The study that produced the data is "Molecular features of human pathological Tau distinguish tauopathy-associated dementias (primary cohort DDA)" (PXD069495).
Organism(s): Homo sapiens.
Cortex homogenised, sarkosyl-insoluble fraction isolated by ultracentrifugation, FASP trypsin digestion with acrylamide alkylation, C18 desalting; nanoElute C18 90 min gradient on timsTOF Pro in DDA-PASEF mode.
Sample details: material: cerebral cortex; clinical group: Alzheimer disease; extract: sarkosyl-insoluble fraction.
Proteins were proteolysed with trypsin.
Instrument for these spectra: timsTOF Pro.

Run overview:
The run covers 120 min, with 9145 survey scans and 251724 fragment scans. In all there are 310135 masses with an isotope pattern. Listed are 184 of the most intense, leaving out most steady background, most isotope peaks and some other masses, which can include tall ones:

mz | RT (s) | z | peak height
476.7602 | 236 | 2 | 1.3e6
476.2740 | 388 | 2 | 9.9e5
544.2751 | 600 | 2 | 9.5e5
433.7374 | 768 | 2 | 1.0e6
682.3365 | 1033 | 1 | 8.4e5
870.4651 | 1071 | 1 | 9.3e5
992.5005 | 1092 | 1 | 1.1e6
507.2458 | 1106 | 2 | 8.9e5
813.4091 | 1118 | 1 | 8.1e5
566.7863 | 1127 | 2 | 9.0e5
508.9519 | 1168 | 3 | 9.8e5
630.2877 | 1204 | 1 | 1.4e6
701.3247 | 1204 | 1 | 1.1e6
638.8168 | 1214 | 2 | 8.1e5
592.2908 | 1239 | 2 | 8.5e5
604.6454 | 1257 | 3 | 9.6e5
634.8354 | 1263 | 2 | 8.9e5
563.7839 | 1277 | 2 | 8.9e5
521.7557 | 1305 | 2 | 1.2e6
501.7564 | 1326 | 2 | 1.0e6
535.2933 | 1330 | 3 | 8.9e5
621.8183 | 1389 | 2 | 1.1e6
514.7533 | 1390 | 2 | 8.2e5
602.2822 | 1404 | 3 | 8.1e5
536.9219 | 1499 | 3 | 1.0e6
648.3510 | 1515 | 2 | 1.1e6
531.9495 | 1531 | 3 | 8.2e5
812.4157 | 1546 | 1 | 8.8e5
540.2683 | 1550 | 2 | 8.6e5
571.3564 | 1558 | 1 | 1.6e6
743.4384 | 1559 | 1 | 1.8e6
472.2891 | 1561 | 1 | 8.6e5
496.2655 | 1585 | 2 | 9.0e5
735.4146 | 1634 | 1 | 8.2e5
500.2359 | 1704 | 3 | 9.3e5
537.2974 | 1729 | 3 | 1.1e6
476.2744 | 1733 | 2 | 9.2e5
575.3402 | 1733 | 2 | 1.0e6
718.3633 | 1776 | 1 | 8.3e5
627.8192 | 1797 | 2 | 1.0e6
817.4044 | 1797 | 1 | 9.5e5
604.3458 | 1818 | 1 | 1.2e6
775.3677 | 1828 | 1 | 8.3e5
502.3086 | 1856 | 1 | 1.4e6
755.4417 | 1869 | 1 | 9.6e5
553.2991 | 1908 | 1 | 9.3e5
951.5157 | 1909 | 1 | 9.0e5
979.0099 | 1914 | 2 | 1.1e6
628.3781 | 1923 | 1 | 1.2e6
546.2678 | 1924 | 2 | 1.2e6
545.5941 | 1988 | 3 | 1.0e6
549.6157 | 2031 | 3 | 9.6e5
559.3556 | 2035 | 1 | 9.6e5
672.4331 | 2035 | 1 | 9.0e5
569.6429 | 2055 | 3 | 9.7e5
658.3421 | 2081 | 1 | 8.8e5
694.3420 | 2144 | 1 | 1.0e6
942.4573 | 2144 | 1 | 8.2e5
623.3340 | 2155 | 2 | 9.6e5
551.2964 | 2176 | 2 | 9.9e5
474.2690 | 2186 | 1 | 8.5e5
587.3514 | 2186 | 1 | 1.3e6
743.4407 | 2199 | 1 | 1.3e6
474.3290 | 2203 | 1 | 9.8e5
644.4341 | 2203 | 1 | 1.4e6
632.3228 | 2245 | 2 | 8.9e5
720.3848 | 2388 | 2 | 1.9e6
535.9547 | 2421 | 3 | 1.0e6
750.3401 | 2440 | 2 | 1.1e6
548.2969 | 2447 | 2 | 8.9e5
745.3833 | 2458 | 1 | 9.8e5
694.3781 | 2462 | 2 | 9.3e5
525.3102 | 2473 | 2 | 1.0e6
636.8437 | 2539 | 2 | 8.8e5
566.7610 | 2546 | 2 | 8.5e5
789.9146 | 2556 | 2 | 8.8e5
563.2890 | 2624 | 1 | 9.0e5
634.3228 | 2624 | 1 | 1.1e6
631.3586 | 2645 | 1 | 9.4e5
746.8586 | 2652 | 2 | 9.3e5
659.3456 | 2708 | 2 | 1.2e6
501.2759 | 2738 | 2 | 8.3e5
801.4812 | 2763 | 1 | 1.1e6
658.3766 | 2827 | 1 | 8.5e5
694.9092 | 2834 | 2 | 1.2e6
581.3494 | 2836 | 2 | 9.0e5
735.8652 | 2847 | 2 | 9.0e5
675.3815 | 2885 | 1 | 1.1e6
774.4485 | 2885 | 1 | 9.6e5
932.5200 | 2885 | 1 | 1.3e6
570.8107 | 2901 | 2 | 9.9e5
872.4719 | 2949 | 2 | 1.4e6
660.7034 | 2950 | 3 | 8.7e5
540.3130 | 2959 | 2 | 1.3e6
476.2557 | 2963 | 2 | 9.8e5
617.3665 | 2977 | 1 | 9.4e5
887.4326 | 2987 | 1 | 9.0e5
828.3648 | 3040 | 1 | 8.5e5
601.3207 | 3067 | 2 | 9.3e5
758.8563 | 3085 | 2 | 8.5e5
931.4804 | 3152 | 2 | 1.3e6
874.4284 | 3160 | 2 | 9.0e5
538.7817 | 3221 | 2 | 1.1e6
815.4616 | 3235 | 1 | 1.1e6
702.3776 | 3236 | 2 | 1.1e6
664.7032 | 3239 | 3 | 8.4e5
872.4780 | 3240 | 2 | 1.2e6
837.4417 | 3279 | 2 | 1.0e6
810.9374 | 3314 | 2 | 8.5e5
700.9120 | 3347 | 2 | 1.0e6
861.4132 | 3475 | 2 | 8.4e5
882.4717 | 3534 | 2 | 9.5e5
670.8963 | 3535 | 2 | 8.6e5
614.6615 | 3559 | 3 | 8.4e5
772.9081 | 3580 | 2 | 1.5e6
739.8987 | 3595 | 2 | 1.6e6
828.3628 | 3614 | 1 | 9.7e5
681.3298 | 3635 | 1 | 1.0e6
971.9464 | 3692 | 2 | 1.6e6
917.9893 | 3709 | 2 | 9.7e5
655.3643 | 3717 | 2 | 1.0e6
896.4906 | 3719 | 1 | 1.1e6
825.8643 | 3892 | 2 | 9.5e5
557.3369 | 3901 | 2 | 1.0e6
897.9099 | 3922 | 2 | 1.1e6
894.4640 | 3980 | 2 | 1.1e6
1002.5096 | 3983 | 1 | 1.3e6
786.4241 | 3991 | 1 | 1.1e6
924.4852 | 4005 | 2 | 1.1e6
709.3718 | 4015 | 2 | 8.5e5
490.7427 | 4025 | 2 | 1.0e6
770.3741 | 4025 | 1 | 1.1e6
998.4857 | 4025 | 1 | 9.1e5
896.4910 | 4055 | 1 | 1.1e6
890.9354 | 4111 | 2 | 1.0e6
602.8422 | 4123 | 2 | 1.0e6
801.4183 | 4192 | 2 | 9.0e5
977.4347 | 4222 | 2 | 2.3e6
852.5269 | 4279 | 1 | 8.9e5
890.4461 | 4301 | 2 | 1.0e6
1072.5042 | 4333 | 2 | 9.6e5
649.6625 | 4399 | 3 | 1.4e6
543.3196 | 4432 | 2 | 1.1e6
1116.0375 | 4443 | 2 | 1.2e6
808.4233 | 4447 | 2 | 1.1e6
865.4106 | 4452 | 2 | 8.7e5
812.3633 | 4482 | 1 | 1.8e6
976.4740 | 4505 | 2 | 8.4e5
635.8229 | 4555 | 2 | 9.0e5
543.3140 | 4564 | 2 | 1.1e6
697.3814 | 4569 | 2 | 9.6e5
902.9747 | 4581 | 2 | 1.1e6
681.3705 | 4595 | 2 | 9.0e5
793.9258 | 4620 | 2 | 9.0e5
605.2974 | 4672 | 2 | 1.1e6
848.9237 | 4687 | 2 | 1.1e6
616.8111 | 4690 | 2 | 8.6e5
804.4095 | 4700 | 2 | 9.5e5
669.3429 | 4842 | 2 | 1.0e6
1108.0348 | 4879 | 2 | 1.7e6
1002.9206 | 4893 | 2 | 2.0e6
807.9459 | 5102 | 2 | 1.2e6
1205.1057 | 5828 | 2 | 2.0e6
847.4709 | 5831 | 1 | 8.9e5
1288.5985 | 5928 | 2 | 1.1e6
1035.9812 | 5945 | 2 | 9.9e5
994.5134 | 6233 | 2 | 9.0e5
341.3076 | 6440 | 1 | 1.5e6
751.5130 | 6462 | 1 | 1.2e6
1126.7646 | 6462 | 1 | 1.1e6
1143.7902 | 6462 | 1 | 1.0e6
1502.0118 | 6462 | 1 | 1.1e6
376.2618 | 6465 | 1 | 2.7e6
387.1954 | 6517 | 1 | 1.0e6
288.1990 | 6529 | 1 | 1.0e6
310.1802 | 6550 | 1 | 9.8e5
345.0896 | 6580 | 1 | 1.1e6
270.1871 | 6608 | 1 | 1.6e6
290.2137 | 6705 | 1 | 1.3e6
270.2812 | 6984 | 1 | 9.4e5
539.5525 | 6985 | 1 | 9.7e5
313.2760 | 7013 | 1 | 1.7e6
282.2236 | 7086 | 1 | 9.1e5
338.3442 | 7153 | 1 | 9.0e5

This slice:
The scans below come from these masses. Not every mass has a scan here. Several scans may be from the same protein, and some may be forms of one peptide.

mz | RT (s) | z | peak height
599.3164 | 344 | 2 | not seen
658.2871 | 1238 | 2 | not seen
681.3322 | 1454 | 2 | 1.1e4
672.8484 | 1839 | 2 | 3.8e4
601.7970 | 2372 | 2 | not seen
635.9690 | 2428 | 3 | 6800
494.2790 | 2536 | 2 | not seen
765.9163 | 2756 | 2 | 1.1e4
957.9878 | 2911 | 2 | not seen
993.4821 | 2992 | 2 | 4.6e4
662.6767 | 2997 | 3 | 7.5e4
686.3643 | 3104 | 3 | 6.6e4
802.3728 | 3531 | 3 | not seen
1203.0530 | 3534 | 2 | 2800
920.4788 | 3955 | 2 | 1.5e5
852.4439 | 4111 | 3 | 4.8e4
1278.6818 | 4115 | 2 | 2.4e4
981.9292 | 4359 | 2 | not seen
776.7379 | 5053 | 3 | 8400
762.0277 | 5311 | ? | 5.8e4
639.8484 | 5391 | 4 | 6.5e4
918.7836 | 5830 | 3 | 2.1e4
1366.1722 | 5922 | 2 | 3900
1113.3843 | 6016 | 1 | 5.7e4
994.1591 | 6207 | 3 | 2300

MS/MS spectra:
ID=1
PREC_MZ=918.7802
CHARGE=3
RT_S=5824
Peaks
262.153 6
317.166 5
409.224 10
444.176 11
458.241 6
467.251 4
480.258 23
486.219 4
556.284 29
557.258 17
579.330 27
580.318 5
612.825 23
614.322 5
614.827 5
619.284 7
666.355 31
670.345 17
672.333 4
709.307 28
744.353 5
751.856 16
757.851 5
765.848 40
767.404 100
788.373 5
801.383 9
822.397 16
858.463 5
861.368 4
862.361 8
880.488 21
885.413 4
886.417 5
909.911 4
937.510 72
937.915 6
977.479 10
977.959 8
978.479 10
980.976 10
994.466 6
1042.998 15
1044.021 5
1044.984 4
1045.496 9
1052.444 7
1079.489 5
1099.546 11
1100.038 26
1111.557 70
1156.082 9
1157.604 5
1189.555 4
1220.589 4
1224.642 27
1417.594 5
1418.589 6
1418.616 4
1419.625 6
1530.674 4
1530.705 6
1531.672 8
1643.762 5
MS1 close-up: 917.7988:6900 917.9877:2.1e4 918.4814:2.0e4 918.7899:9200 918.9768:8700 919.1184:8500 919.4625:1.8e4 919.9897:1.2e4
Fragment ions:
| m/z | ion |
|---|---|
| 262.15 | y2 |
| 409.22 | y3 |
| 444.18 | b4 |
| 458.24 | IIC(pam)G internal |
| 480.26 | y4 |
| 486.22 | DQEL internal |
| 556.28 | y10(2+) |
| 557.26 | b5 |
| 579.33 | y5 |
| 612.83 | y11(2+) |
| 666.36 | y6 |
| 670.35 | b6 |
| 709.31 | b12(2+) |
| 765.85 | b13(2+) |
| 767.40 | y7 |
| 801.38 | b7 |
| 822.40 | b14(2+) |
| 880.49 | y8 |
| 937.51 | y9 |
| 937.92 | b16(2+) |
| 977.48 | y17(2+) |
| 994.47 | b17(2+) |
| 1043.00 | y18(2+) |
| 1044.98 | b18(2+) |
| 1079.49 | b19-18(2+) |
| 1099.55 | y19(2+) |
| 1100.04 | y19(2+)+i |
| 1111.56 | y10 |
| 1156.08 | y20(2+) |
| 1220.59 | y21(2+) |
| 1224.64 | y11 |
| 1417.59 | b12 |
| 1418.59 | b12+i |
| 1530.67 | b13 |
| 1531.67 | b13+i |
| 1643.76 | b14 |
Match: ADQELLMYSHDNIIC(pam)GITSVAFSR, probability 99%
From: Guanine nucleotide-binding protein G(I)/G(S)/G(T) subunit beta-2 (GNB2, P62879)

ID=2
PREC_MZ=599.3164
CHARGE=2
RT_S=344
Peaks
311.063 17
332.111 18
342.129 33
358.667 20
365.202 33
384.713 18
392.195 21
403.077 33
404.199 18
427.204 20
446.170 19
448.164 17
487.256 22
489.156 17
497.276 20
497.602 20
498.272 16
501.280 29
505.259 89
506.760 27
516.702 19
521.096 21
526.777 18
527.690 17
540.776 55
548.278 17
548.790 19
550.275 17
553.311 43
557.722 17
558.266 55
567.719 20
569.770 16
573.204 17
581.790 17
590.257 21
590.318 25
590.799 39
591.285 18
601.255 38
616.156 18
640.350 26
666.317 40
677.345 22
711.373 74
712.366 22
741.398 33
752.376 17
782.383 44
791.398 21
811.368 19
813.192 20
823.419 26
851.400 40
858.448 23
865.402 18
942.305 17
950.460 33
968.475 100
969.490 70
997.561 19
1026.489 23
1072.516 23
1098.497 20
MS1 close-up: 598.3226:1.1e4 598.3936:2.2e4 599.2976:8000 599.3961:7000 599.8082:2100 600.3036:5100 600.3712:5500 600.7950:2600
Fragment ions:
| m/z | ion |
|---|---|
| 487.26 | b4 |
| 505.26 | b10(2+) |
| 540.78 | b11(2+) |
| 548.79 | y11(2+) |
| 553.31 | y6 |
| 590.32 | prec-18(2+) |
| 590.80 | prec-17(2+) |
| 640.35 | y7 |
| 711.37 | y8 |
| 782.38 | b7 |
| 950.46 | y10-18 |
| 968.48 | y10 |
Match: TKEQASHLGGAV, probability 99%
From: Beta-synuclein (SNCB, Q16143)

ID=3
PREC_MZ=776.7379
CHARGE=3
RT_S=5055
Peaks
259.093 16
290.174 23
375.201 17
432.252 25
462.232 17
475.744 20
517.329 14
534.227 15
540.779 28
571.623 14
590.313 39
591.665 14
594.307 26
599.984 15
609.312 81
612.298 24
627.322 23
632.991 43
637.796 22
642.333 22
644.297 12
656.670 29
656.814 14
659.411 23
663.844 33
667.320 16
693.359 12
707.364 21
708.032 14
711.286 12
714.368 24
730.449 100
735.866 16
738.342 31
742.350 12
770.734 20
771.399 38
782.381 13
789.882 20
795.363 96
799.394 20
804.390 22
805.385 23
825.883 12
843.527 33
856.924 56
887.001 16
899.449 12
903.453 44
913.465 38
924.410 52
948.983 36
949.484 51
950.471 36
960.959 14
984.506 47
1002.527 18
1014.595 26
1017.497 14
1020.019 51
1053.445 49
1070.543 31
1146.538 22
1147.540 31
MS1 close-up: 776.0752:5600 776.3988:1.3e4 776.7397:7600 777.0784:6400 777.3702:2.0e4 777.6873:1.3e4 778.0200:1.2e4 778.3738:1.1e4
Against scan 2, the neutral mass is about 1130.57 Da heavier. Recurring here: that scan's b7 and b11(2+). Moved by the same mass, divided by the ion's charge: scan 2's b10(2+) to 1070.54 (b23(2+) here).
Fragment ions:
| m/z | ion |
|---|---|
| 290.17 | y3 |
| 432.25 | y5 |
| 540.78 | b11(2+) |
| 590.31 | b12(2+) |
| 627.32 | b6-18 |
| 663.84 | b13(2+) |
| 707.36 | b14(2+) |
| 735.87 | b15(2+) |
| 770.73 | prec-18(3+) |
| 771.40 | b16(2+) |
| 782.38 | b7 |
| 856.92 | b18(2+) |
| 913.47 | b19(2+) |
| 948.98 | b20(2+) |
| 949.48 | b20(2+)+i |
| 984.51 | b21(2+) |
| 1002.53 | y12 |
| 1020.02 | b22(2+) |
| 1070.54 | b23(2+) |
Match: TKEQASHLGGAVFSGAGNIAAATGL, probability 99%
From: Beta-synuclein (SNCB, Q16143)

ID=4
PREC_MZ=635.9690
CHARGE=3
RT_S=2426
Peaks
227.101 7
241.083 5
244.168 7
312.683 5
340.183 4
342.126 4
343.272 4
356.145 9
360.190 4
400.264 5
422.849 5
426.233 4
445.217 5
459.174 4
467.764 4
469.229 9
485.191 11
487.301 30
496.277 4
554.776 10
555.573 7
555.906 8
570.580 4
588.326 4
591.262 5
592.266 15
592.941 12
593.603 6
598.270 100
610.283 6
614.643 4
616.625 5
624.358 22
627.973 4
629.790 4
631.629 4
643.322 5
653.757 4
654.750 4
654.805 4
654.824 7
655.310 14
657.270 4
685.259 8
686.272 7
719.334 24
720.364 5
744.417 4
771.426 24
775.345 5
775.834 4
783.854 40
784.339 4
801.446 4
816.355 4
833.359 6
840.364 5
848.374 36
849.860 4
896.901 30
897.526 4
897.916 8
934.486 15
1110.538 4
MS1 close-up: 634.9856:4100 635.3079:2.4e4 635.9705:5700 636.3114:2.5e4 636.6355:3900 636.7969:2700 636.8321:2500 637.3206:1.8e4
Fragment ions:
| m/z | ion |
|---|---|
| 227.10 | PE internal |
| 244.17 | y2 |
| 312.68 | y5(2+) |
| 340.18 | b3 |
| 356.15 | PEE internal |
| 400.26 | y3 |
| 459.17 | EEEA internal |
| 469.23 | b4 |
| 485.19 | PEEE internal |
| 487.30 | y4 |
| 554.78 | y8(2+) |
| 598.27 | b5 |
| 610.28 | y9-18(2+) |
| 624.36 | y5 |
| 654.81 | y10(2+) |
| 719.33 | y11(2+) |
| 771.43 | y6 |
| 775.35 | y12-17(2+) |
| 783.85 | y12(2+) |
| 848.37 | y13(2+) |
| 896.90 | y14(2+) |
| 934.49 | y7 |
Match: LPEEEAEC(pam)YFHSRPK, probability 99%
From: Pyridoxine-5'-phosphate oxidase (PNPO, Q9NVS9)

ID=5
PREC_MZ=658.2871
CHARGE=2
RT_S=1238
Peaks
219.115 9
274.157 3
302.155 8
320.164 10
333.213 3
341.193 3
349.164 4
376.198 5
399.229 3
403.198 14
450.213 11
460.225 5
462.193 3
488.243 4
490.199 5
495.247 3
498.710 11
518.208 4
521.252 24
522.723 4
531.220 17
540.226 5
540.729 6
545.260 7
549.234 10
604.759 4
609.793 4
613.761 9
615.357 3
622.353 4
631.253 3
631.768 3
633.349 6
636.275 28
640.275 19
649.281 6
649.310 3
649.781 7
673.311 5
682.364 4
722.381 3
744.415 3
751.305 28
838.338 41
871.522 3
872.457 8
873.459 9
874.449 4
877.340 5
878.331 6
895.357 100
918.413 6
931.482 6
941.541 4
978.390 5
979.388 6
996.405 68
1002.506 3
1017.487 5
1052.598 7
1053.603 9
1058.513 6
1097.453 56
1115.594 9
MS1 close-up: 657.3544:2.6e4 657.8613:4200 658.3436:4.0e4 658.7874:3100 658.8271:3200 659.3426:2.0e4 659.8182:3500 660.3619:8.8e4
Fragment ions:
| m/z | ion |
|---|---|
| 219.12 | b2 |
| 302.16 | b3-18 |
| 320.16 | b3 |
| 349.16 | y2 |
| 403.20 | b4-18 |
| 450.21 | y3 |
| 460.23 | b5-18 |
| 490.20 | y9-17(2+) |
| 498.71 | y9(2+) |
| 521.25 | y4 |
| 540.23 | y10-18(2+) |
| 540.73 | y10-18(2+)+i |
| 549.23 | y10(2+) |
| 613.76 | y11-18(2+) |
| 636.28 | y5 |
| 649.28 | prec-18(2+) |
| 649.78 | prec-17(2+) |
| 751.31 | y6 |
| 838.34 | y7 |
| 877.34 | y8-18 |
| 878.33 | y8-17 |
| 895.36 | y8 |
| 978.39 | y9-18 |
| 979.39 | y9-17 |
| 996.41 | y9 |
| 1097.45 | y10 |
Match: AFTTGSDDATC(pam)R, probability 99%
From: Guanine nucleotide-binding protein G(I)/G(S)/G(T) subunit beta-2 (GNB2, P62879)

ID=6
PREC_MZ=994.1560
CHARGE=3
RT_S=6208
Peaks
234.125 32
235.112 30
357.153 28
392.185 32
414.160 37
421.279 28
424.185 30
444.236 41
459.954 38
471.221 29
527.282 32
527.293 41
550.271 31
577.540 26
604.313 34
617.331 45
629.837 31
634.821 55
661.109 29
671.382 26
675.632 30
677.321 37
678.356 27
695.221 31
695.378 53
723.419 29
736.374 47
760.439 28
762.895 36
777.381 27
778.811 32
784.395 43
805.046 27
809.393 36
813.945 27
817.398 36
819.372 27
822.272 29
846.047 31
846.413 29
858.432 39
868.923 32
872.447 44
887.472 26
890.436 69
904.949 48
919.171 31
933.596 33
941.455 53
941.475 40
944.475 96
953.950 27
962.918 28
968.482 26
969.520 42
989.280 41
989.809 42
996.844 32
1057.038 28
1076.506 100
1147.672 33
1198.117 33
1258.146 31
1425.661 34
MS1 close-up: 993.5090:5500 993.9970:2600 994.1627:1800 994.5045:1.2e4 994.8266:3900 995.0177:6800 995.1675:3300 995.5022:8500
Fragment ions:
| m/z | ion |
|---|---|
| 784.40 | y14(2+) |
| 890.44 | y8 |
| 941.46 | y17(2+) |
| 941.48 | b10 |
| 1076.51 | y9 |
Match: SPLDGAMVVAASSVQGFSTVWQGLEC(pam)AAK, probability 60%; something unlisted, probability 40%
From: Spartin (SPART, Q8N0X7), if the peptide is right

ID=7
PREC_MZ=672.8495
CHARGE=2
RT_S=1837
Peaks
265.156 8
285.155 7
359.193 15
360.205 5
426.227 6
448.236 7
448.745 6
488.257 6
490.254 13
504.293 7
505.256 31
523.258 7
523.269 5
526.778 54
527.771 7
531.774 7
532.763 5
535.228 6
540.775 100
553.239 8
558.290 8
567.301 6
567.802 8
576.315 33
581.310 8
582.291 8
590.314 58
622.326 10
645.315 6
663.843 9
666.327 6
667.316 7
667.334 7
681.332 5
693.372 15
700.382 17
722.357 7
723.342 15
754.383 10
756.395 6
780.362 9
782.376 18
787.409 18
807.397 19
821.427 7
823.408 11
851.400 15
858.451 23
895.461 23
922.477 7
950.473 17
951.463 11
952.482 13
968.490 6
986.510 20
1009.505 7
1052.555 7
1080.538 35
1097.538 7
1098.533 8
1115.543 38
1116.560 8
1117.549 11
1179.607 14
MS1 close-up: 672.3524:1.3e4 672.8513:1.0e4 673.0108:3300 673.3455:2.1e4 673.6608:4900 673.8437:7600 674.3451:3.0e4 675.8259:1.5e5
Against scan 2, the neutral mass is about 147.07 Da heavier. Recurring here: scan 2's b7, b10(2+) and b11(2+). Moved by the same mass, divided by the ion's charge: scan 2's y6 to 700.38 (y7 here), y7 to 787.41 (y8 here), y8 to 858.45 (y9 here), y10 to 1115.54 (y11 here), y11(2+) to 622.33 (y12(2+) here).
Fragment ions:
| m/z | ion |
|---|---|
| 265.16 | y2 |
| 285.16 | GGAV internal |
| 359.19 | b3 |
| 448.24 | b8(2+) |
| 505.26 | b10(2+) |
| 531.77 | b11-18(2+) |
| 540.78 | b11(2+) |
| 558.29 | b5 |
| 581.31 | b12-18(2+) |
| 590.31 | b12(2+) |
| 622.33 | y12(2+) |
| 645.32 | b6 |
| 663.84 | prec-18(2+) |
| 700.38 | y7 |
| 754.38 | a7 |
| 782.38 | b7 |
| 787.41 | y8 |
| 858.45 | y9 |
| 895.46 | b8 |
| 952.48 | b9 |
| 968.49 | y10-18 |
| 986.51 | y10 |
| 1009.51 | b10 |
| 1080.54 | b11 |
| 1097.54 | y11-18 |
| 1098.53 | y11-17 |
| 1115.54 | y11 |
| 1179.61 | b12 |
Match: TKEQASHLGGAVF, probability 99%
From: Beta-synuclein (SNCB, Q16143)

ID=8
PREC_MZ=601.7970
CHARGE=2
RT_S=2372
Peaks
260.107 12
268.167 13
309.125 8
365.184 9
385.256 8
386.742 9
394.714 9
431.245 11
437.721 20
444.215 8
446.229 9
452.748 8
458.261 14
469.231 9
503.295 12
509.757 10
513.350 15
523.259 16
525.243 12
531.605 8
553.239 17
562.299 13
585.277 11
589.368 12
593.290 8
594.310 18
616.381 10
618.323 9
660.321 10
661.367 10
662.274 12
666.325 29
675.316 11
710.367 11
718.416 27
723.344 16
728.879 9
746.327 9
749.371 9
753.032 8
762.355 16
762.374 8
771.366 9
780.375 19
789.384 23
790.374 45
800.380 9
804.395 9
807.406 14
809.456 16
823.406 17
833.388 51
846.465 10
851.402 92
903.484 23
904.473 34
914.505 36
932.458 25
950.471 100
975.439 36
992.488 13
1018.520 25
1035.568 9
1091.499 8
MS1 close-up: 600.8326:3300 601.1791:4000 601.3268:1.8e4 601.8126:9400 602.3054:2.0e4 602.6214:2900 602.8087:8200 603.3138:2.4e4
Fragment ions:
| m/z | ion |
|---|---|
| 437.72 | y9(2+) |
| 525.24 | a5 |
| 553.24 | b5 |
| 593.29 | prec-17(2+) |
| 666.33 | b6 |
| 723.34 | b7 |
| 762.36 | b8-18 |
| 780.38 | b8 |
| 823.41 | a9 |
| 833.39 | b9-18 |
| 851.40 | b9 |
| 932.46 | b10-18 |
| 950.47 | b10 |
Match: EQASHLGGAVFS, probability 99%
From: Beta-synuclein (SNCB, Q16143)

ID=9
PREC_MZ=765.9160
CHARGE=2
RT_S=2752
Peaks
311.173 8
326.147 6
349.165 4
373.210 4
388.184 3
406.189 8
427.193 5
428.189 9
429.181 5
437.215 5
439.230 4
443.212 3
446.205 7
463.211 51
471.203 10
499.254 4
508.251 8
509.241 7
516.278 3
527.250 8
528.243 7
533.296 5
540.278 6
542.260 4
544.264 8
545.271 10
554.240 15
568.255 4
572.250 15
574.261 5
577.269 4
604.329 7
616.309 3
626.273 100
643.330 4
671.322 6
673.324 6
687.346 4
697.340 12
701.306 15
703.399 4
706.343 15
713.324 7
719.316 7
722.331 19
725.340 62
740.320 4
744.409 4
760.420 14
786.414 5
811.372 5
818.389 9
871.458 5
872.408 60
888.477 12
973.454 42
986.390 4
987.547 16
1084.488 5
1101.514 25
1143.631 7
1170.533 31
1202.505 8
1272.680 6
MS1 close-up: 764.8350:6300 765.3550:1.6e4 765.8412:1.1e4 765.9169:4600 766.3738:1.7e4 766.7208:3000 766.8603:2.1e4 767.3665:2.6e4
Fragment ions:
| m/z | ion |
|---|---|
| 388.18 | b3 |
| 427.19 | b4-18 |
| 516.28 | a5 |
| 527.25 | b5-17 |
| 533.30 | y5 |
| 544.26 | b5 |
| 604.33 | y6 |
| 703.40 | y7 |
| 760.42 | y8 |
| 871.46 | y9-17 |
| 888.48 | y9 |
| 987.55 | y10 |
| 1143.63 | y12 |
| 1272.68 | y13 |
Match: TR(cit)EGVVQGVASVAEK, probability 40%; something unlisted, probability 60%
From: Beta-synuclein (SNCB, Q16143), if the peptide is right

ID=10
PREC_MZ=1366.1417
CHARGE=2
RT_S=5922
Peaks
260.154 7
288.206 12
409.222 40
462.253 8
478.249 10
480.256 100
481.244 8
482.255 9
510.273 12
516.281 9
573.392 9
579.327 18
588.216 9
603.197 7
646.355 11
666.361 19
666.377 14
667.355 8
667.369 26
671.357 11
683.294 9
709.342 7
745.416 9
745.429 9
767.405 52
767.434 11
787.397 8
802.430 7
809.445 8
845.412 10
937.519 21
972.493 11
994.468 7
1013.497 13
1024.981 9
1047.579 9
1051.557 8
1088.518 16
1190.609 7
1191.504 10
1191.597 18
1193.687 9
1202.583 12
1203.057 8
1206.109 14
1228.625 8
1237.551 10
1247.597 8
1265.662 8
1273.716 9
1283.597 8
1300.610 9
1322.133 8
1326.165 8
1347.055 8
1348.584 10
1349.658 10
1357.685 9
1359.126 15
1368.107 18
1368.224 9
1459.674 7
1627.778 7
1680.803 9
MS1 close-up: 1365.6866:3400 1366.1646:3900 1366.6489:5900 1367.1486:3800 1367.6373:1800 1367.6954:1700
Fragment ions:
| m/z | ion |
|---|---|
| 409.22 | y3 |
| 462.25 | y4-18 |
| 480.26 | y4 |
| 579.33 | y5 |
| 666.36 | y6 |
| 767.41 | y7 |
| 937.52 | y9 |
| 1088.52 | y10 |
| 1322.13 | y23-17(2+) |
| 1680.80 | y15 |
Match: ADQELLMYSHDNIIC(triox)GITSVAFSR, probability 40%; something unlisted, probability 60%
From: Guanine nucleotide-binding protein G(I)/G(S)/G(T) subunit beta-2 (GNB2, P62879), if the peptide is right

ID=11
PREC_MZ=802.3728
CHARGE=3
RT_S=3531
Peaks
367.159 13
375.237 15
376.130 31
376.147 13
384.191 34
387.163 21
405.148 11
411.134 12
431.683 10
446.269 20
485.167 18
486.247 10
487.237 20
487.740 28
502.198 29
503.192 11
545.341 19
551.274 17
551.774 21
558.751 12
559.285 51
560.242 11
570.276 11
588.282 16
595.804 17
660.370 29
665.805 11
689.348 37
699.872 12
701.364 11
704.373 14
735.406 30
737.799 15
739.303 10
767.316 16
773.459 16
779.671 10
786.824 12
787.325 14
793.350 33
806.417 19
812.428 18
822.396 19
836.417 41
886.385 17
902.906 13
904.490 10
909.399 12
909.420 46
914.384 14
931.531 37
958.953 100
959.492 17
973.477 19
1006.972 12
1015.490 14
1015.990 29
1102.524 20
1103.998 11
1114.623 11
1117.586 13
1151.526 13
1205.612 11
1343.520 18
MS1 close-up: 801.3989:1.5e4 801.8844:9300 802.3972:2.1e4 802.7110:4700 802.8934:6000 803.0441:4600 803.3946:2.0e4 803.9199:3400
Fragment ions:
| m/z | ion |
|---|---|
| 375.24 | y3 |
| 376.13 | b3 |
| 446.27 | y4 |
| 545.34 | y5 |
| 570.28 | b5-18 |
| 588.28 | b5 |
| 660.37 | y6 |
| 773.46 | y7 |
| 822.40 | y15(2+) |
| 909.42 | y16(2+) |
| 958.95 | y17(2+) |
| 1015.49 | y18(2+) |
| 1015.99 | y18(2+)+i |
| 1102.52 | y19(2+) |
| 1117.59 | y10 |
Match: NSC(pam)IVC(pam)NMGHSNTEIDVASLR, probability 99%
From: Adenosylhomocysteinase 3 (AHCYL2, Q96HN2)

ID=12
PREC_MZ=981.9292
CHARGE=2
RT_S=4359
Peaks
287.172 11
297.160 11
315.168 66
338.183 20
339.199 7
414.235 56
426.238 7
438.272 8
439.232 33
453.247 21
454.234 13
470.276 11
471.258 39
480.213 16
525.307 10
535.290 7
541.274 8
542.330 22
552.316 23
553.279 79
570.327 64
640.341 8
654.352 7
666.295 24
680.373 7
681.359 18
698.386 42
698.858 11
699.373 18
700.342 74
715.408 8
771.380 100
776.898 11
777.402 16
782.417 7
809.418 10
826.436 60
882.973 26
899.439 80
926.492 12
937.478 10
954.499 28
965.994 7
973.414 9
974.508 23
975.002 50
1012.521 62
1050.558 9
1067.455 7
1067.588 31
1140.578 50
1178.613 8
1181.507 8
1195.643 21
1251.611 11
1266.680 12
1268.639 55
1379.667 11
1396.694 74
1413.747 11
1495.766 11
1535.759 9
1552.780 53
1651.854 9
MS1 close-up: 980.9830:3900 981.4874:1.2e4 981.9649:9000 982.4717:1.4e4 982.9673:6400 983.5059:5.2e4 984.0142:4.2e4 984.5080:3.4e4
Fragment ions:
| m/z | ion |
|---|---|
| 480.21 | y4 |
| 666.30 | y5 |
| 973.41 | prec-17(2+) |
| 1067.46 | y8 |
| 1181.51 | y9 |
Match: LAGYDDFNC(pam)NIWDAM(ox)K, probability 75%; something unlisted, probability 25%
From: Guanine nucleotide-binding protein G(I)/G(S)/G(T) subunit beta-2 (GNB2, P62879), if the peptide is right

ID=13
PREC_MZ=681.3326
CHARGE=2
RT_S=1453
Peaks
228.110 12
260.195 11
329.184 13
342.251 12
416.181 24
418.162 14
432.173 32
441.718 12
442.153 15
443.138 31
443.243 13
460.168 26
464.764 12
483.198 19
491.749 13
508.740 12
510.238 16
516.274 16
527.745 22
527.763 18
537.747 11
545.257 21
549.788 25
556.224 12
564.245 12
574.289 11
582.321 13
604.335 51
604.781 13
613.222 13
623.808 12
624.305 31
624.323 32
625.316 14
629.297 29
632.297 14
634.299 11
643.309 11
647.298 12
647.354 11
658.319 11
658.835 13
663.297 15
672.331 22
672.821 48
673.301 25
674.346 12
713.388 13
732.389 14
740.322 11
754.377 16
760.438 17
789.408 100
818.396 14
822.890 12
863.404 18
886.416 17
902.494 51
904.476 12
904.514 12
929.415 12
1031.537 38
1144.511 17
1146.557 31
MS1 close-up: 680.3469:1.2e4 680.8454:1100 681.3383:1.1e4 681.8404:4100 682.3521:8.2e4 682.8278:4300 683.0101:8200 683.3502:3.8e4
Fragment ions:
| m/z | ion |
|---|---|
| 329.18 | y3-18 |
| 432.17 | a4 |
| 442.15 | b4-18 |
| 443.14 | b4-17 |
| 443.24 | y8-17(2+) |
| 460.17 | b4 |
| 516.27 | y9(2+) |
| 556.22 | b5-17 |
| 564.25 | b10-17(2+) |
| 604.34 | y5 |
| 624.31 | y11(2+) |
| 672.33 | prec-18(2+) |
| 672.82 | prec-17(2+) |
| 732.39 | y6 |
| 740.32 | b7-18 |
| 789.41 | y7 |
| 886.42 | b8 |
| 902.49 | y8 |
| 1031.54 | y9 |
| 1144.51 | b10 |
| 1146.56 | y10 |
Match: NTDELGQKEEAK, probability 99%
From: Spartin (SPART, Q8N0X7)

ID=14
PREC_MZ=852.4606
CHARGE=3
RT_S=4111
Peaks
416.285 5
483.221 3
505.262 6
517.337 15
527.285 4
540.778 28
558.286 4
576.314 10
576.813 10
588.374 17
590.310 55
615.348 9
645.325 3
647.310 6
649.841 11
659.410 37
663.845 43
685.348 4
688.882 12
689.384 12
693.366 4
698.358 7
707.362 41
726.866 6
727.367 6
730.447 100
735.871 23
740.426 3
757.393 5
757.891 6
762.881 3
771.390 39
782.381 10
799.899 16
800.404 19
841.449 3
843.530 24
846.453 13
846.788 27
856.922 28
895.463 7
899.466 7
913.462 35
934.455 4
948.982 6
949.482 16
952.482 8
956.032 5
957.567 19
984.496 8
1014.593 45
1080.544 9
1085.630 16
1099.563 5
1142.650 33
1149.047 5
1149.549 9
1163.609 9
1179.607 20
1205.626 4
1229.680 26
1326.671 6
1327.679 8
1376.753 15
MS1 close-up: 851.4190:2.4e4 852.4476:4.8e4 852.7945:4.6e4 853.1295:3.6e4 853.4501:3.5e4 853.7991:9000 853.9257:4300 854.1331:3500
Compared with scan 3, the neutral mass is about 227.17 Da heavier. Recurring here: scan 3's b13(2+), b14(2+), b15(2+), b16(2+), b18(2+), b19(2+), b20(2+) and b21(2+). Moved by the same mass: that scan's y3 to 517.34 (y5 here), y5 to 659.41 (y7 here), y12 to 1229.68 (y14 here).
Fragment ions:
| m/z | ion |
|---|---|
| 416.29 | y4 |
| 505.26 | b10(2+) |
| 517.34 | y5 |
| 540.78 | b11(2+) |
| 558.29 | b5 |
| 588.37 | y6 |
| 590.31 | b12(2+) |
| 615.35 | y14(2+) |
| 645.33 | b6 |
| 659.41 | y7 |
| 663.85 | b13(2+) |
| 688.88 | y15(2+) |
| 689.38 | y15(2+)+i |
| 698.36 | b14-18(2+) |
| 707.36 | b14(2+) |
| 726.87 | b15-18(2+) |
| 727.37 | b15-17(2+) |
| 730.45 | y8 |
| 735.87 | b15(2+) |
| 762.88 | b16-17(2+) |
| 771.39 | b16(2+) |
| 782.38 | b7 |
| 799.90 | b17(2+) |
| 800.40 | b17(2+)+i |
| 843.53 | y9 |
| 846.45 | prec-18(3+) |
| 846.79 | prec-17(3+) |
| 856.92 | b18(2+) |
| 895.46 | b8 |
| 913.46 | b19(2+) |
| 948.98 | b20(2+) |
| 952.48 | b9 |
| 956.03 | y21(2+) |
| 957.57 | y10 |
| 984.50 | b21(2+) |
| 1014.59 | y11 |
| 1080.54 | b11 |
| 1085.63 | y12 |
| 1142.65 | y13 |
| 1163.61 | y25(2+) |
| 1179.61 | b12 |
| 1229.68 | y14 |
| 1326.67 | b13 |
| 1327.68 | b13+i |
| 1376.75 | y15 |
Match: TKEQASHLGGAVFSGAGNIAAATGLVK, probability 99%
From: Beta-synuclein (SNCB, Q16143)

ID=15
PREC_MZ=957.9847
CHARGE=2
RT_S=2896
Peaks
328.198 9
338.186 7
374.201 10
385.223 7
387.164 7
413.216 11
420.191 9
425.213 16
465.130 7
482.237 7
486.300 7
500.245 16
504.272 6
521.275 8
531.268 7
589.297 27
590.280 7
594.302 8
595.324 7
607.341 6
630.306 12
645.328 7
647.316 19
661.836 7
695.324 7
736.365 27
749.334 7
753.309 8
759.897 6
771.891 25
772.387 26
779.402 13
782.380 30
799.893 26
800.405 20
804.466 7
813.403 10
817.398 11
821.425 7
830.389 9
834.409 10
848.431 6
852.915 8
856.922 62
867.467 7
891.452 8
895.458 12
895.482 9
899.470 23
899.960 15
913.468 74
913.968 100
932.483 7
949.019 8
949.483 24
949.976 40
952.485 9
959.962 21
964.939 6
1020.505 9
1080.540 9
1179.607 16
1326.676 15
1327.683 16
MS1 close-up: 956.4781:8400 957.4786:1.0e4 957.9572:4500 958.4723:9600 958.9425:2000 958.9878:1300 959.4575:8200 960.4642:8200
Relative to scan 3, this peptide measures about 413.24 Da lighter. Recurring here: that scan's b7, b18(2+) and b19(2+). Shifted by that mass: scan 3's y12 to 589.30 (y7 here).
Fragment ions:
| m/z | ion |
|---|---|
| 374.20 | y4 |
| 589.30 | y7 |
| 645.33 | b6 |
| 736.37 | y8 |
| 782.38 | b7 |
| 799.89 | b17(2+) |
| 834.41 | y18-18(2+) |
| 856.92 | b18(2+) |
| 867.47 | a8 |
| 895.46 | b8 |
| 913.47 | b19(2+) |
| 913.97 | b19(2+)+i |
| 949.48 | prec-17(2+) |
| 949.98 | prec-17(2+)+i |
| 952.49 | b9 |
| 1020.51 | y12 |
| 1080.54 | b11 |
| 1179.61 | b12 |
| 1326.68 | b13 |
| 1327.68 | b13+i |
Match: TKEQASHLGGAVFSGAGNIA, probability 99%
From: Beta-synuclein (SNCB, Q16143)

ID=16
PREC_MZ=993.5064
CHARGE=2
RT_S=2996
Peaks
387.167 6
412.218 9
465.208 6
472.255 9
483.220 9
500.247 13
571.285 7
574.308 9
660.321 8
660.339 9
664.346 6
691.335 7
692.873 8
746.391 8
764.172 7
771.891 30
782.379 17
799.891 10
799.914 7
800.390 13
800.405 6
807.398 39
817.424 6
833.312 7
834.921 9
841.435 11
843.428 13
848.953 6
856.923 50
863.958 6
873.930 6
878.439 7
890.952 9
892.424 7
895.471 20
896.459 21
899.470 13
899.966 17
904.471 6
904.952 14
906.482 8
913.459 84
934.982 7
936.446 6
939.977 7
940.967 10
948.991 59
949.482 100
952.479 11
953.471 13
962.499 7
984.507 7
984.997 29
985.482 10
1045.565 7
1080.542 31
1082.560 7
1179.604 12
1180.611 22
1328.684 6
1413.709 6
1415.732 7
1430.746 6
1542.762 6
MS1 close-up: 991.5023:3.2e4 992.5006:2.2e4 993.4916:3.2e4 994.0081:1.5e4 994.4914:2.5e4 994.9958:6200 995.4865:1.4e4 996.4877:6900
Against scan 15, this peptide measures about 71.04 Da heavier. Shared peaks include that scan's b7, b8, b9, b11, b12, b17(2+), b18(2+) and b19(2+). Moved by the same mass: scan 15's y7 to 660.34 (y8 here), y8 to 807.40 (y9 here).
Fragment ions:
| m/z | ion |
|---|---|
| 660.34 | y8 |
| 782.38 | b7 |
| 799.89 | b17(2+) |
| 800.39 | b17(2+)+i |
| 807.40 | y9 |
| 856.92 | b18(2+) |
| 878.44 | b8-17 |
| 895.47 | b8 |
| 904.47 | b19-18(2+) |
| 904.95 | b19-17(2+) |
| 906.48 | y10 |
| 913.46 | b19(2+) |
| 939.98 | b20-18(2+) |
| 948.99 | b20(2+) |
| 952.48 | b9 |
| 984.51 | prec-18(2+) |
| 985.00 | prec-17(2+) |
| 1080.54 | b11 |
| 1179.60 | b12 |
| 1413.71 | b14 |
Match: TKEQASHLGGAVFSGAGNIAA, probability 99%
From: Beta-synuclein (SNCB, Q16143)

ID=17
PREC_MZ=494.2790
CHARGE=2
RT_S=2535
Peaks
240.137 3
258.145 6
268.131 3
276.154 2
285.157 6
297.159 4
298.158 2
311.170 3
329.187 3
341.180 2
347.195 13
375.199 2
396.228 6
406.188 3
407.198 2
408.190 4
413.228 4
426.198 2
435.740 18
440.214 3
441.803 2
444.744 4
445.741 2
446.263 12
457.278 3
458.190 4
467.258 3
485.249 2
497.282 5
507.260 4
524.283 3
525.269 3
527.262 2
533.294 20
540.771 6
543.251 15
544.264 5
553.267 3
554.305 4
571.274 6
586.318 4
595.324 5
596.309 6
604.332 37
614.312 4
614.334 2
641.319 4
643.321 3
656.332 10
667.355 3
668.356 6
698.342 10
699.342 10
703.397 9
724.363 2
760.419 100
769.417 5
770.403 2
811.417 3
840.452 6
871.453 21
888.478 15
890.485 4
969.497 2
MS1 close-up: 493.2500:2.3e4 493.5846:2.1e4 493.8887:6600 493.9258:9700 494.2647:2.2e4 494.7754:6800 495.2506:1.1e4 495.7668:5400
Fragment ions:
| m/z | ion |
|---|---|
| 258.15 | y2-18 |
| 268.13 | b3-17 |
| 276.15 | y2 |
| 285.16 | b3 |
| 329.19 | y3-18 |
| 347.20 | y3 |
| 435.74 | y9-18(2+) |
| 444.74 | y9(2+) |
| 446.26 | y4 |
| 524.28 | b6-18 |
| 525.27 | b6-17 |
| 533.29 | y5 |
| 586.32 | y6-18 |
| 604.33 | y6 |
| 703.40 | y7 |
| 760.42 | y8 |
| 871.45 | y9-17 |
| 888.48 | y9 |
Match: VQGVASVAEK, probability 99%
From: Beta-synuclein (SNCB, Q16143)

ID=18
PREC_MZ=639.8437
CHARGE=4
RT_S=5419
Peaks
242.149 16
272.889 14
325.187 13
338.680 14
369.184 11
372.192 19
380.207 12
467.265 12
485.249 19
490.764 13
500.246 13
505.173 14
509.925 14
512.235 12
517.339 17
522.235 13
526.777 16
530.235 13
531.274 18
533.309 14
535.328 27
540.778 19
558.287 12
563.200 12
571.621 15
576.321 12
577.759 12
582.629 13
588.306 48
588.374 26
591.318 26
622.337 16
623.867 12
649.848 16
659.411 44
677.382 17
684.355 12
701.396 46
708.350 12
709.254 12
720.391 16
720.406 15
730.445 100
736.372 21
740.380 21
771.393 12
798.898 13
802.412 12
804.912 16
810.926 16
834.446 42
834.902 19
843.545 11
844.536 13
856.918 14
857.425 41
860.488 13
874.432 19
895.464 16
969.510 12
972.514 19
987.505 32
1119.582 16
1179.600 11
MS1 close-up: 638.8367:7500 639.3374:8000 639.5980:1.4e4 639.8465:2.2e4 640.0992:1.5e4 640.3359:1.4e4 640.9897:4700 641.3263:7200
Relative to scan 14, this peptide measures about 0.99 Da heavier. Recurring here: scan 14's b11(2+), b12, b16(2+), y5, y6, y7, y8 and y9. Shifted by that mass, divided by the ion's charge: scan 14's b18(2+) to 857.43.
Fragment ions:
| m/z | ion |
|---|---|
| 517.34 | y5 |
| 540.78 | b11(2+) |
| 558.29 | b5 |
| 588.37 | y6 |
| 659.41 | y7 |
| 730.45 | y8 |
| 771.39 | b16(2+) |
| 843.55 | y9 |
| 857.43 | b18(2+) |
| 895.46 | b8 |
| 1179.60 | b12 |
Match: TKEQASHLGGAVFSGAGN(deam)IAAATGLVK, probability 60%; TKEQASHLGGAVFSGAGNIAAATGLVK at M+1, probability 25%; something unlisted, probability 15%
The 1 Da shift has two readings: isotope or deamidation.
From: Beta-synuclein (SNCB, Q16143)

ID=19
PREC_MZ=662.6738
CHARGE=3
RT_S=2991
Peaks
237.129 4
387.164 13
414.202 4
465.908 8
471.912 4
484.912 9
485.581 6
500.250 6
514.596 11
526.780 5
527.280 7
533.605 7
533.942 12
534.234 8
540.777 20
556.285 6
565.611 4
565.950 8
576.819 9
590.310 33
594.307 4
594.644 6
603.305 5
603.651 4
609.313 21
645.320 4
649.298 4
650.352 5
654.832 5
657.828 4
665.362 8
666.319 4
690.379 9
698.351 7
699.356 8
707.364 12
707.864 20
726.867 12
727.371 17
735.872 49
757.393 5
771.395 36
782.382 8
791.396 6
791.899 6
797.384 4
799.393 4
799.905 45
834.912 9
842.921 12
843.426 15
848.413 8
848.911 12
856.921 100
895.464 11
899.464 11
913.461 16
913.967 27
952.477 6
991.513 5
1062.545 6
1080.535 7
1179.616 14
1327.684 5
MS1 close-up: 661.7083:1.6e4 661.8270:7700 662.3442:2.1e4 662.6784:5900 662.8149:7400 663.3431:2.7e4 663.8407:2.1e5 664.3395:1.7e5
The same neutral mass as scan 16, in a different charge state and at about the same time. Recurring here: that scan's b7, b8, b9, b11, b12, b17(2+), b18(2+) and b19(2+).
Fragment ions:
| m/z | ion |
|---|---|
| 540.78 | b11(2+) |
| 590.31 | b12(2+) |
| 645.32 | b6 |
| 654.83 | b13-18(2+) |
| 698.35 | b14-18(2+) |
| 707.36 | b14(2+) |
| 707.86 | b14(2+)+i |
| 726.87 | b15-18(2+) |
| 727.37 | b15-18(2+)+i |
| 735.87 | b15(2+) |
| 771.40 | b16(2+) |
| 782.38 | b7 |
| 791.40 | b17-17(2+) |
| 791.90 | b17-17(2+)+i |
| 799.91 | b17(2+) |
| 848.41 | b18-17(2+) |
| 848.91 | b18-17(2+)+i |
| 856.92 | b18(2+) |
| 895.46 | b8 |
| 913.46 | b19(2+) |
| 913.97 | b19(2+)+i |
| 952.48 | b9 |
| 991.51 | b10-18 |
| 1062.55 | b11-18 |
| 1080.54 | b11 |
| 1179.62 | b12 |
Match: TKEQASHLGGAVFSGAGNIAA, probability 99%
From: Beta-synuclein (SNCB, Q16143)

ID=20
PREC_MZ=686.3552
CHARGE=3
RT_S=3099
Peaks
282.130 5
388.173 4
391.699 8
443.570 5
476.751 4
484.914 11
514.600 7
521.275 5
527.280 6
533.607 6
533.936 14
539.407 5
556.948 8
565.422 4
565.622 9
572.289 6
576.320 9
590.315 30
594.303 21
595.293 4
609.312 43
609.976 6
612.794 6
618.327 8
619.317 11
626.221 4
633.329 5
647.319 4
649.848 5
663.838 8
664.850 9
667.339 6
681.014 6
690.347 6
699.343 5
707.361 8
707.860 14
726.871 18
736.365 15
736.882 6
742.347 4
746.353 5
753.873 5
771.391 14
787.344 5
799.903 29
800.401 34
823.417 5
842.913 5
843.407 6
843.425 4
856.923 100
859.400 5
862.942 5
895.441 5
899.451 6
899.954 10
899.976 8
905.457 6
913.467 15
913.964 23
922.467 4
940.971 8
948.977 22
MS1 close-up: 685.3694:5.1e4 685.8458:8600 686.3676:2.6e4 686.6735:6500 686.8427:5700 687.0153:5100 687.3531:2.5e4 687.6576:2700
Compared with scan 19, this peptide measures about 71.04 Da heavier. The peaks in common include scan 19's b12(2+), b14(2+), b16(2+), b17(2+), b18(2+) and b19(2+).
Fragment ions:
| m/z | ion |
|---|---|
| 391.70 | b7(2+) |
| 476.75 | b9(2+) |
| 590.32 | b12(2+) |
| 609.98 | y20(3+) |
| 663.84 | b13(2+) |
| 707.36 | b14(2+) |
| 726.87 | b15-18(2+) |
| 771.39 | b16(2+) |
| 799.90 | b17(2+) |
| 800.40 | b17(2+)+i |
| 856.92 | b18(2+) |
| 905.46 | y20-18(2+) |
| 913.47 | b19(2+) |
| 913.96 | b19(2+)+i |
| 948.98 | b20(2+) |
Match: TKEQASHLGGAVFSGAGNIAAA, probability 90%
From: Beta-synuclein (SNCB, Q16143)

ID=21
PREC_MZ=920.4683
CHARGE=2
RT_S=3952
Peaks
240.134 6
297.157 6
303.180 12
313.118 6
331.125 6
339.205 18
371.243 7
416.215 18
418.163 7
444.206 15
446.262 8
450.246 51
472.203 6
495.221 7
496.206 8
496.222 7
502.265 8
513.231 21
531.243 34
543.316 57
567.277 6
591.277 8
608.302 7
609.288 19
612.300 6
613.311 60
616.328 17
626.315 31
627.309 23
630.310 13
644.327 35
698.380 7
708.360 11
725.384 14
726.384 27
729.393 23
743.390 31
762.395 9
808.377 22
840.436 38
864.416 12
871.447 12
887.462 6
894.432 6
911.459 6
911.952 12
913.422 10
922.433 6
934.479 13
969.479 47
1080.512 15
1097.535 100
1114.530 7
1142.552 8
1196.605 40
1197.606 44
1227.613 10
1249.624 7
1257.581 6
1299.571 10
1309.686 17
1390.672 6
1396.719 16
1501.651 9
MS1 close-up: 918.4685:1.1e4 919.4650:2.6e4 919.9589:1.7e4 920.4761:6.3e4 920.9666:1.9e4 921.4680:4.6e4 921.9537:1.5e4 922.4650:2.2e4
Fragment ions:
| m/z | ion |
|---|---|
| 450.25 | y3 |
| 613.31 | y4 |
| 840.44 | y6 |
| 871.45 | b7 |
| 911.46 | prec-18(2+) |
| 911.95 | prec-17(2+) |
| 969.48 | y7 |
| 1080.51 | y8-18 |
| 1227.61 | b10 |
| 1390.67 | b11 |
Match: KIIEEEEEINYM(ox)KR, probability 85%; KIIEEEEENIYM(ox)KR, probability 5%
Two adjacent residues could be the other way round.
From: Iodotyrosine deiodinase 1 (IYD, Q6PHW0)
Probable second peptide in the scan: NLIDEDGNNQWPEGLK (2+, m/z 921.44): y4 446.26, y5 543.32, y6 729.39, y10 1142.55, y11 1257.58, y13 1501.65

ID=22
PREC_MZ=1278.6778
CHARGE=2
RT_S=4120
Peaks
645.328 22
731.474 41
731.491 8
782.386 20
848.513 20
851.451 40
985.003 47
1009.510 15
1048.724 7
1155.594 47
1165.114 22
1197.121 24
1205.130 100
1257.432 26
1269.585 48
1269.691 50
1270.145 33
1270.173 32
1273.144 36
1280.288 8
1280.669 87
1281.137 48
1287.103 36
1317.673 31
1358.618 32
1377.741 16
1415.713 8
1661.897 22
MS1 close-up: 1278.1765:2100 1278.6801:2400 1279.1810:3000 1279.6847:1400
Fragment ions: none made
Match: none found

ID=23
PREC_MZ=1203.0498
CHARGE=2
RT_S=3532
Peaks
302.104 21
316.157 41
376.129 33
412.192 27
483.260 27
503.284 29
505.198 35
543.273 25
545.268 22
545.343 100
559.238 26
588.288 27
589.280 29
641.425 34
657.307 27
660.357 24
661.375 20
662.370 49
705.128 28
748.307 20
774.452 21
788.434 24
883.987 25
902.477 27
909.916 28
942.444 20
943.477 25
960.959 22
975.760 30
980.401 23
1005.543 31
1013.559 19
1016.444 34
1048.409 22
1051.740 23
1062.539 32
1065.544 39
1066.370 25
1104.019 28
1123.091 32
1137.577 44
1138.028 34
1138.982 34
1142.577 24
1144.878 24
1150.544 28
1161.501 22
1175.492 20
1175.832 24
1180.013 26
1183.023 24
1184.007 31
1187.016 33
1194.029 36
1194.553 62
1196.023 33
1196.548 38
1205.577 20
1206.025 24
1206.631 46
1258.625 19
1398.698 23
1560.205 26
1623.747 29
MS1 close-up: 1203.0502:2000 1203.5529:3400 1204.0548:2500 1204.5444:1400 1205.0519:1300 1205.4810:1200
Same neutral mass as scan 11, at another charge and at about the same time. Shared peaks include scan 11's b3, b5, y5 and y6.
Fragment ions:
| m/z | ion |
|---|---|
| 376.13 | b3 |
| 545.34 | y5 |
| 588.29 | b5 |
| 660.36 | y6 |
| 902.48 | y8 |
| 1194.03 | prec-18(2+) |
| 1194.55 | prec-17(2+) |
| 1398.70 | y13 |
Match: NSC(pam)IVC(pam)NMGHSNTEIDVASLR, probability 90%
From: Adenosylhomocysteinase 3 (AHCYL2, Q96HN2)

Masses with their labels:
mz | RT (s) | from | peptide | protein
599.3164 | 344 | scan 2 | TKEQASHLGGAV | SNCB
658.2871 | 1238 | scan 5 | AFTTGSDDATC(pam)R | GNB2
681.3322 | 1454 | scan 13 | NTDELGQKEEAK | SPART
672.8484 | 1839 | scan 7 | TKEQASHLGGAVF | SNCB
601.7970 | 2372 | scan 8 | EQASHLGGAVFS | SNCB
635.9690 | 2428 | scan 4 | LPEEEAEC(pam)YFHSRPK | PNPO
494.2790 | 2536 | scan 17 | VQGVASVAEK | SNCB
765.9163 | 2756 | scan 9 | TR(cit)EGVVQGVASVAEK (only a guess) | SNCB, if the peptide is right
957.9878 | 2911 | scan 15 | TKEQASHLGGAVFSGAGNIA | SNCB
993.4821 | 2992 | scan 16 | TKEQASHLGGAVFSGAGNIAA | SNCB
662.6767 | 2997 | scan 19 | TKEQASHLGGAVFSGAGNIAA | SNCB
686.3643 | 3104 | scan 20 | TKEQASHLGGAVFSGAGNIAAA | SNCB
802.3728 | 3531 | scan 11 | NSC(pam)IVC(pam)NMGHSNTEIDVASLR | AHCYL2
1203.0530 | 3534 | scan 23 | NSC(pam)IVC(pam)NMGHSNTEIDVASLR | AHCYL2
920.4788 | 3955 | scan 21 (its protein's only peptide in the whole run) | KIIEEEEEINYM(ox)KR | IYD (rests on one peptide)
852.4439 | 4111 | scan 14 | TKEQASHLGGAVFSGAGNIAAATGLVK | SNCB
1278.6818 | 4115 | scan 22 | unknown | -
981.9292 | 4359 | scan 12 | LAGYDDFNC(pam)NIWDAM(ox)K (uncertain) | GNB2, if the peptide is right
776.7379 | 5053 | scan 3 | TKEQASHLGGAVFSGAGNIAAATGL | SNCB
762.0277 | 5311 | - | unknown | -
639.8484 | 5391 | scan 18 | TKEQASHLGGAVFSGAGN(deam)IAAATGLVK (uncertain) | SNCB
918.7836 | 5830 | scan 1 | ADQELLMYSHDNIIC(pam)GITSVAFSR | GNB2
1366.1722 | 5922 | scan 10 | ADQELLMYSHDNIIC(triox)GITSVAFSR (only a guess) | GNB2, if the peptide is right
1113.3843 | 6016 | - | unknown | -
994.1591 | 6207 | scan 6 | SPLDGAMVVAASSVQGFSTVWQGLEC(pam)AAK (uncertain) | SPART, if the peptide is right

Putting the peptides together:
- Scans 1 and 5: 2 peptides of Guanine nucleotide-binding protein G(I)/G(S)/G(T) subunit beta-2 (GNB2, P62879). These scans cover residues 240-251 and 257-280 of its 340 residues. Scans 10 and 12 may belong here too.
- Scans 2, 3, 7, 8, 14, 15, 16, 17, 18, 19 and 20: 9 peptides of Beta-synuclein (SNCB, Q16143). These scans cover residues 49-85 of its 134 residues. Scan 9 may belong here too.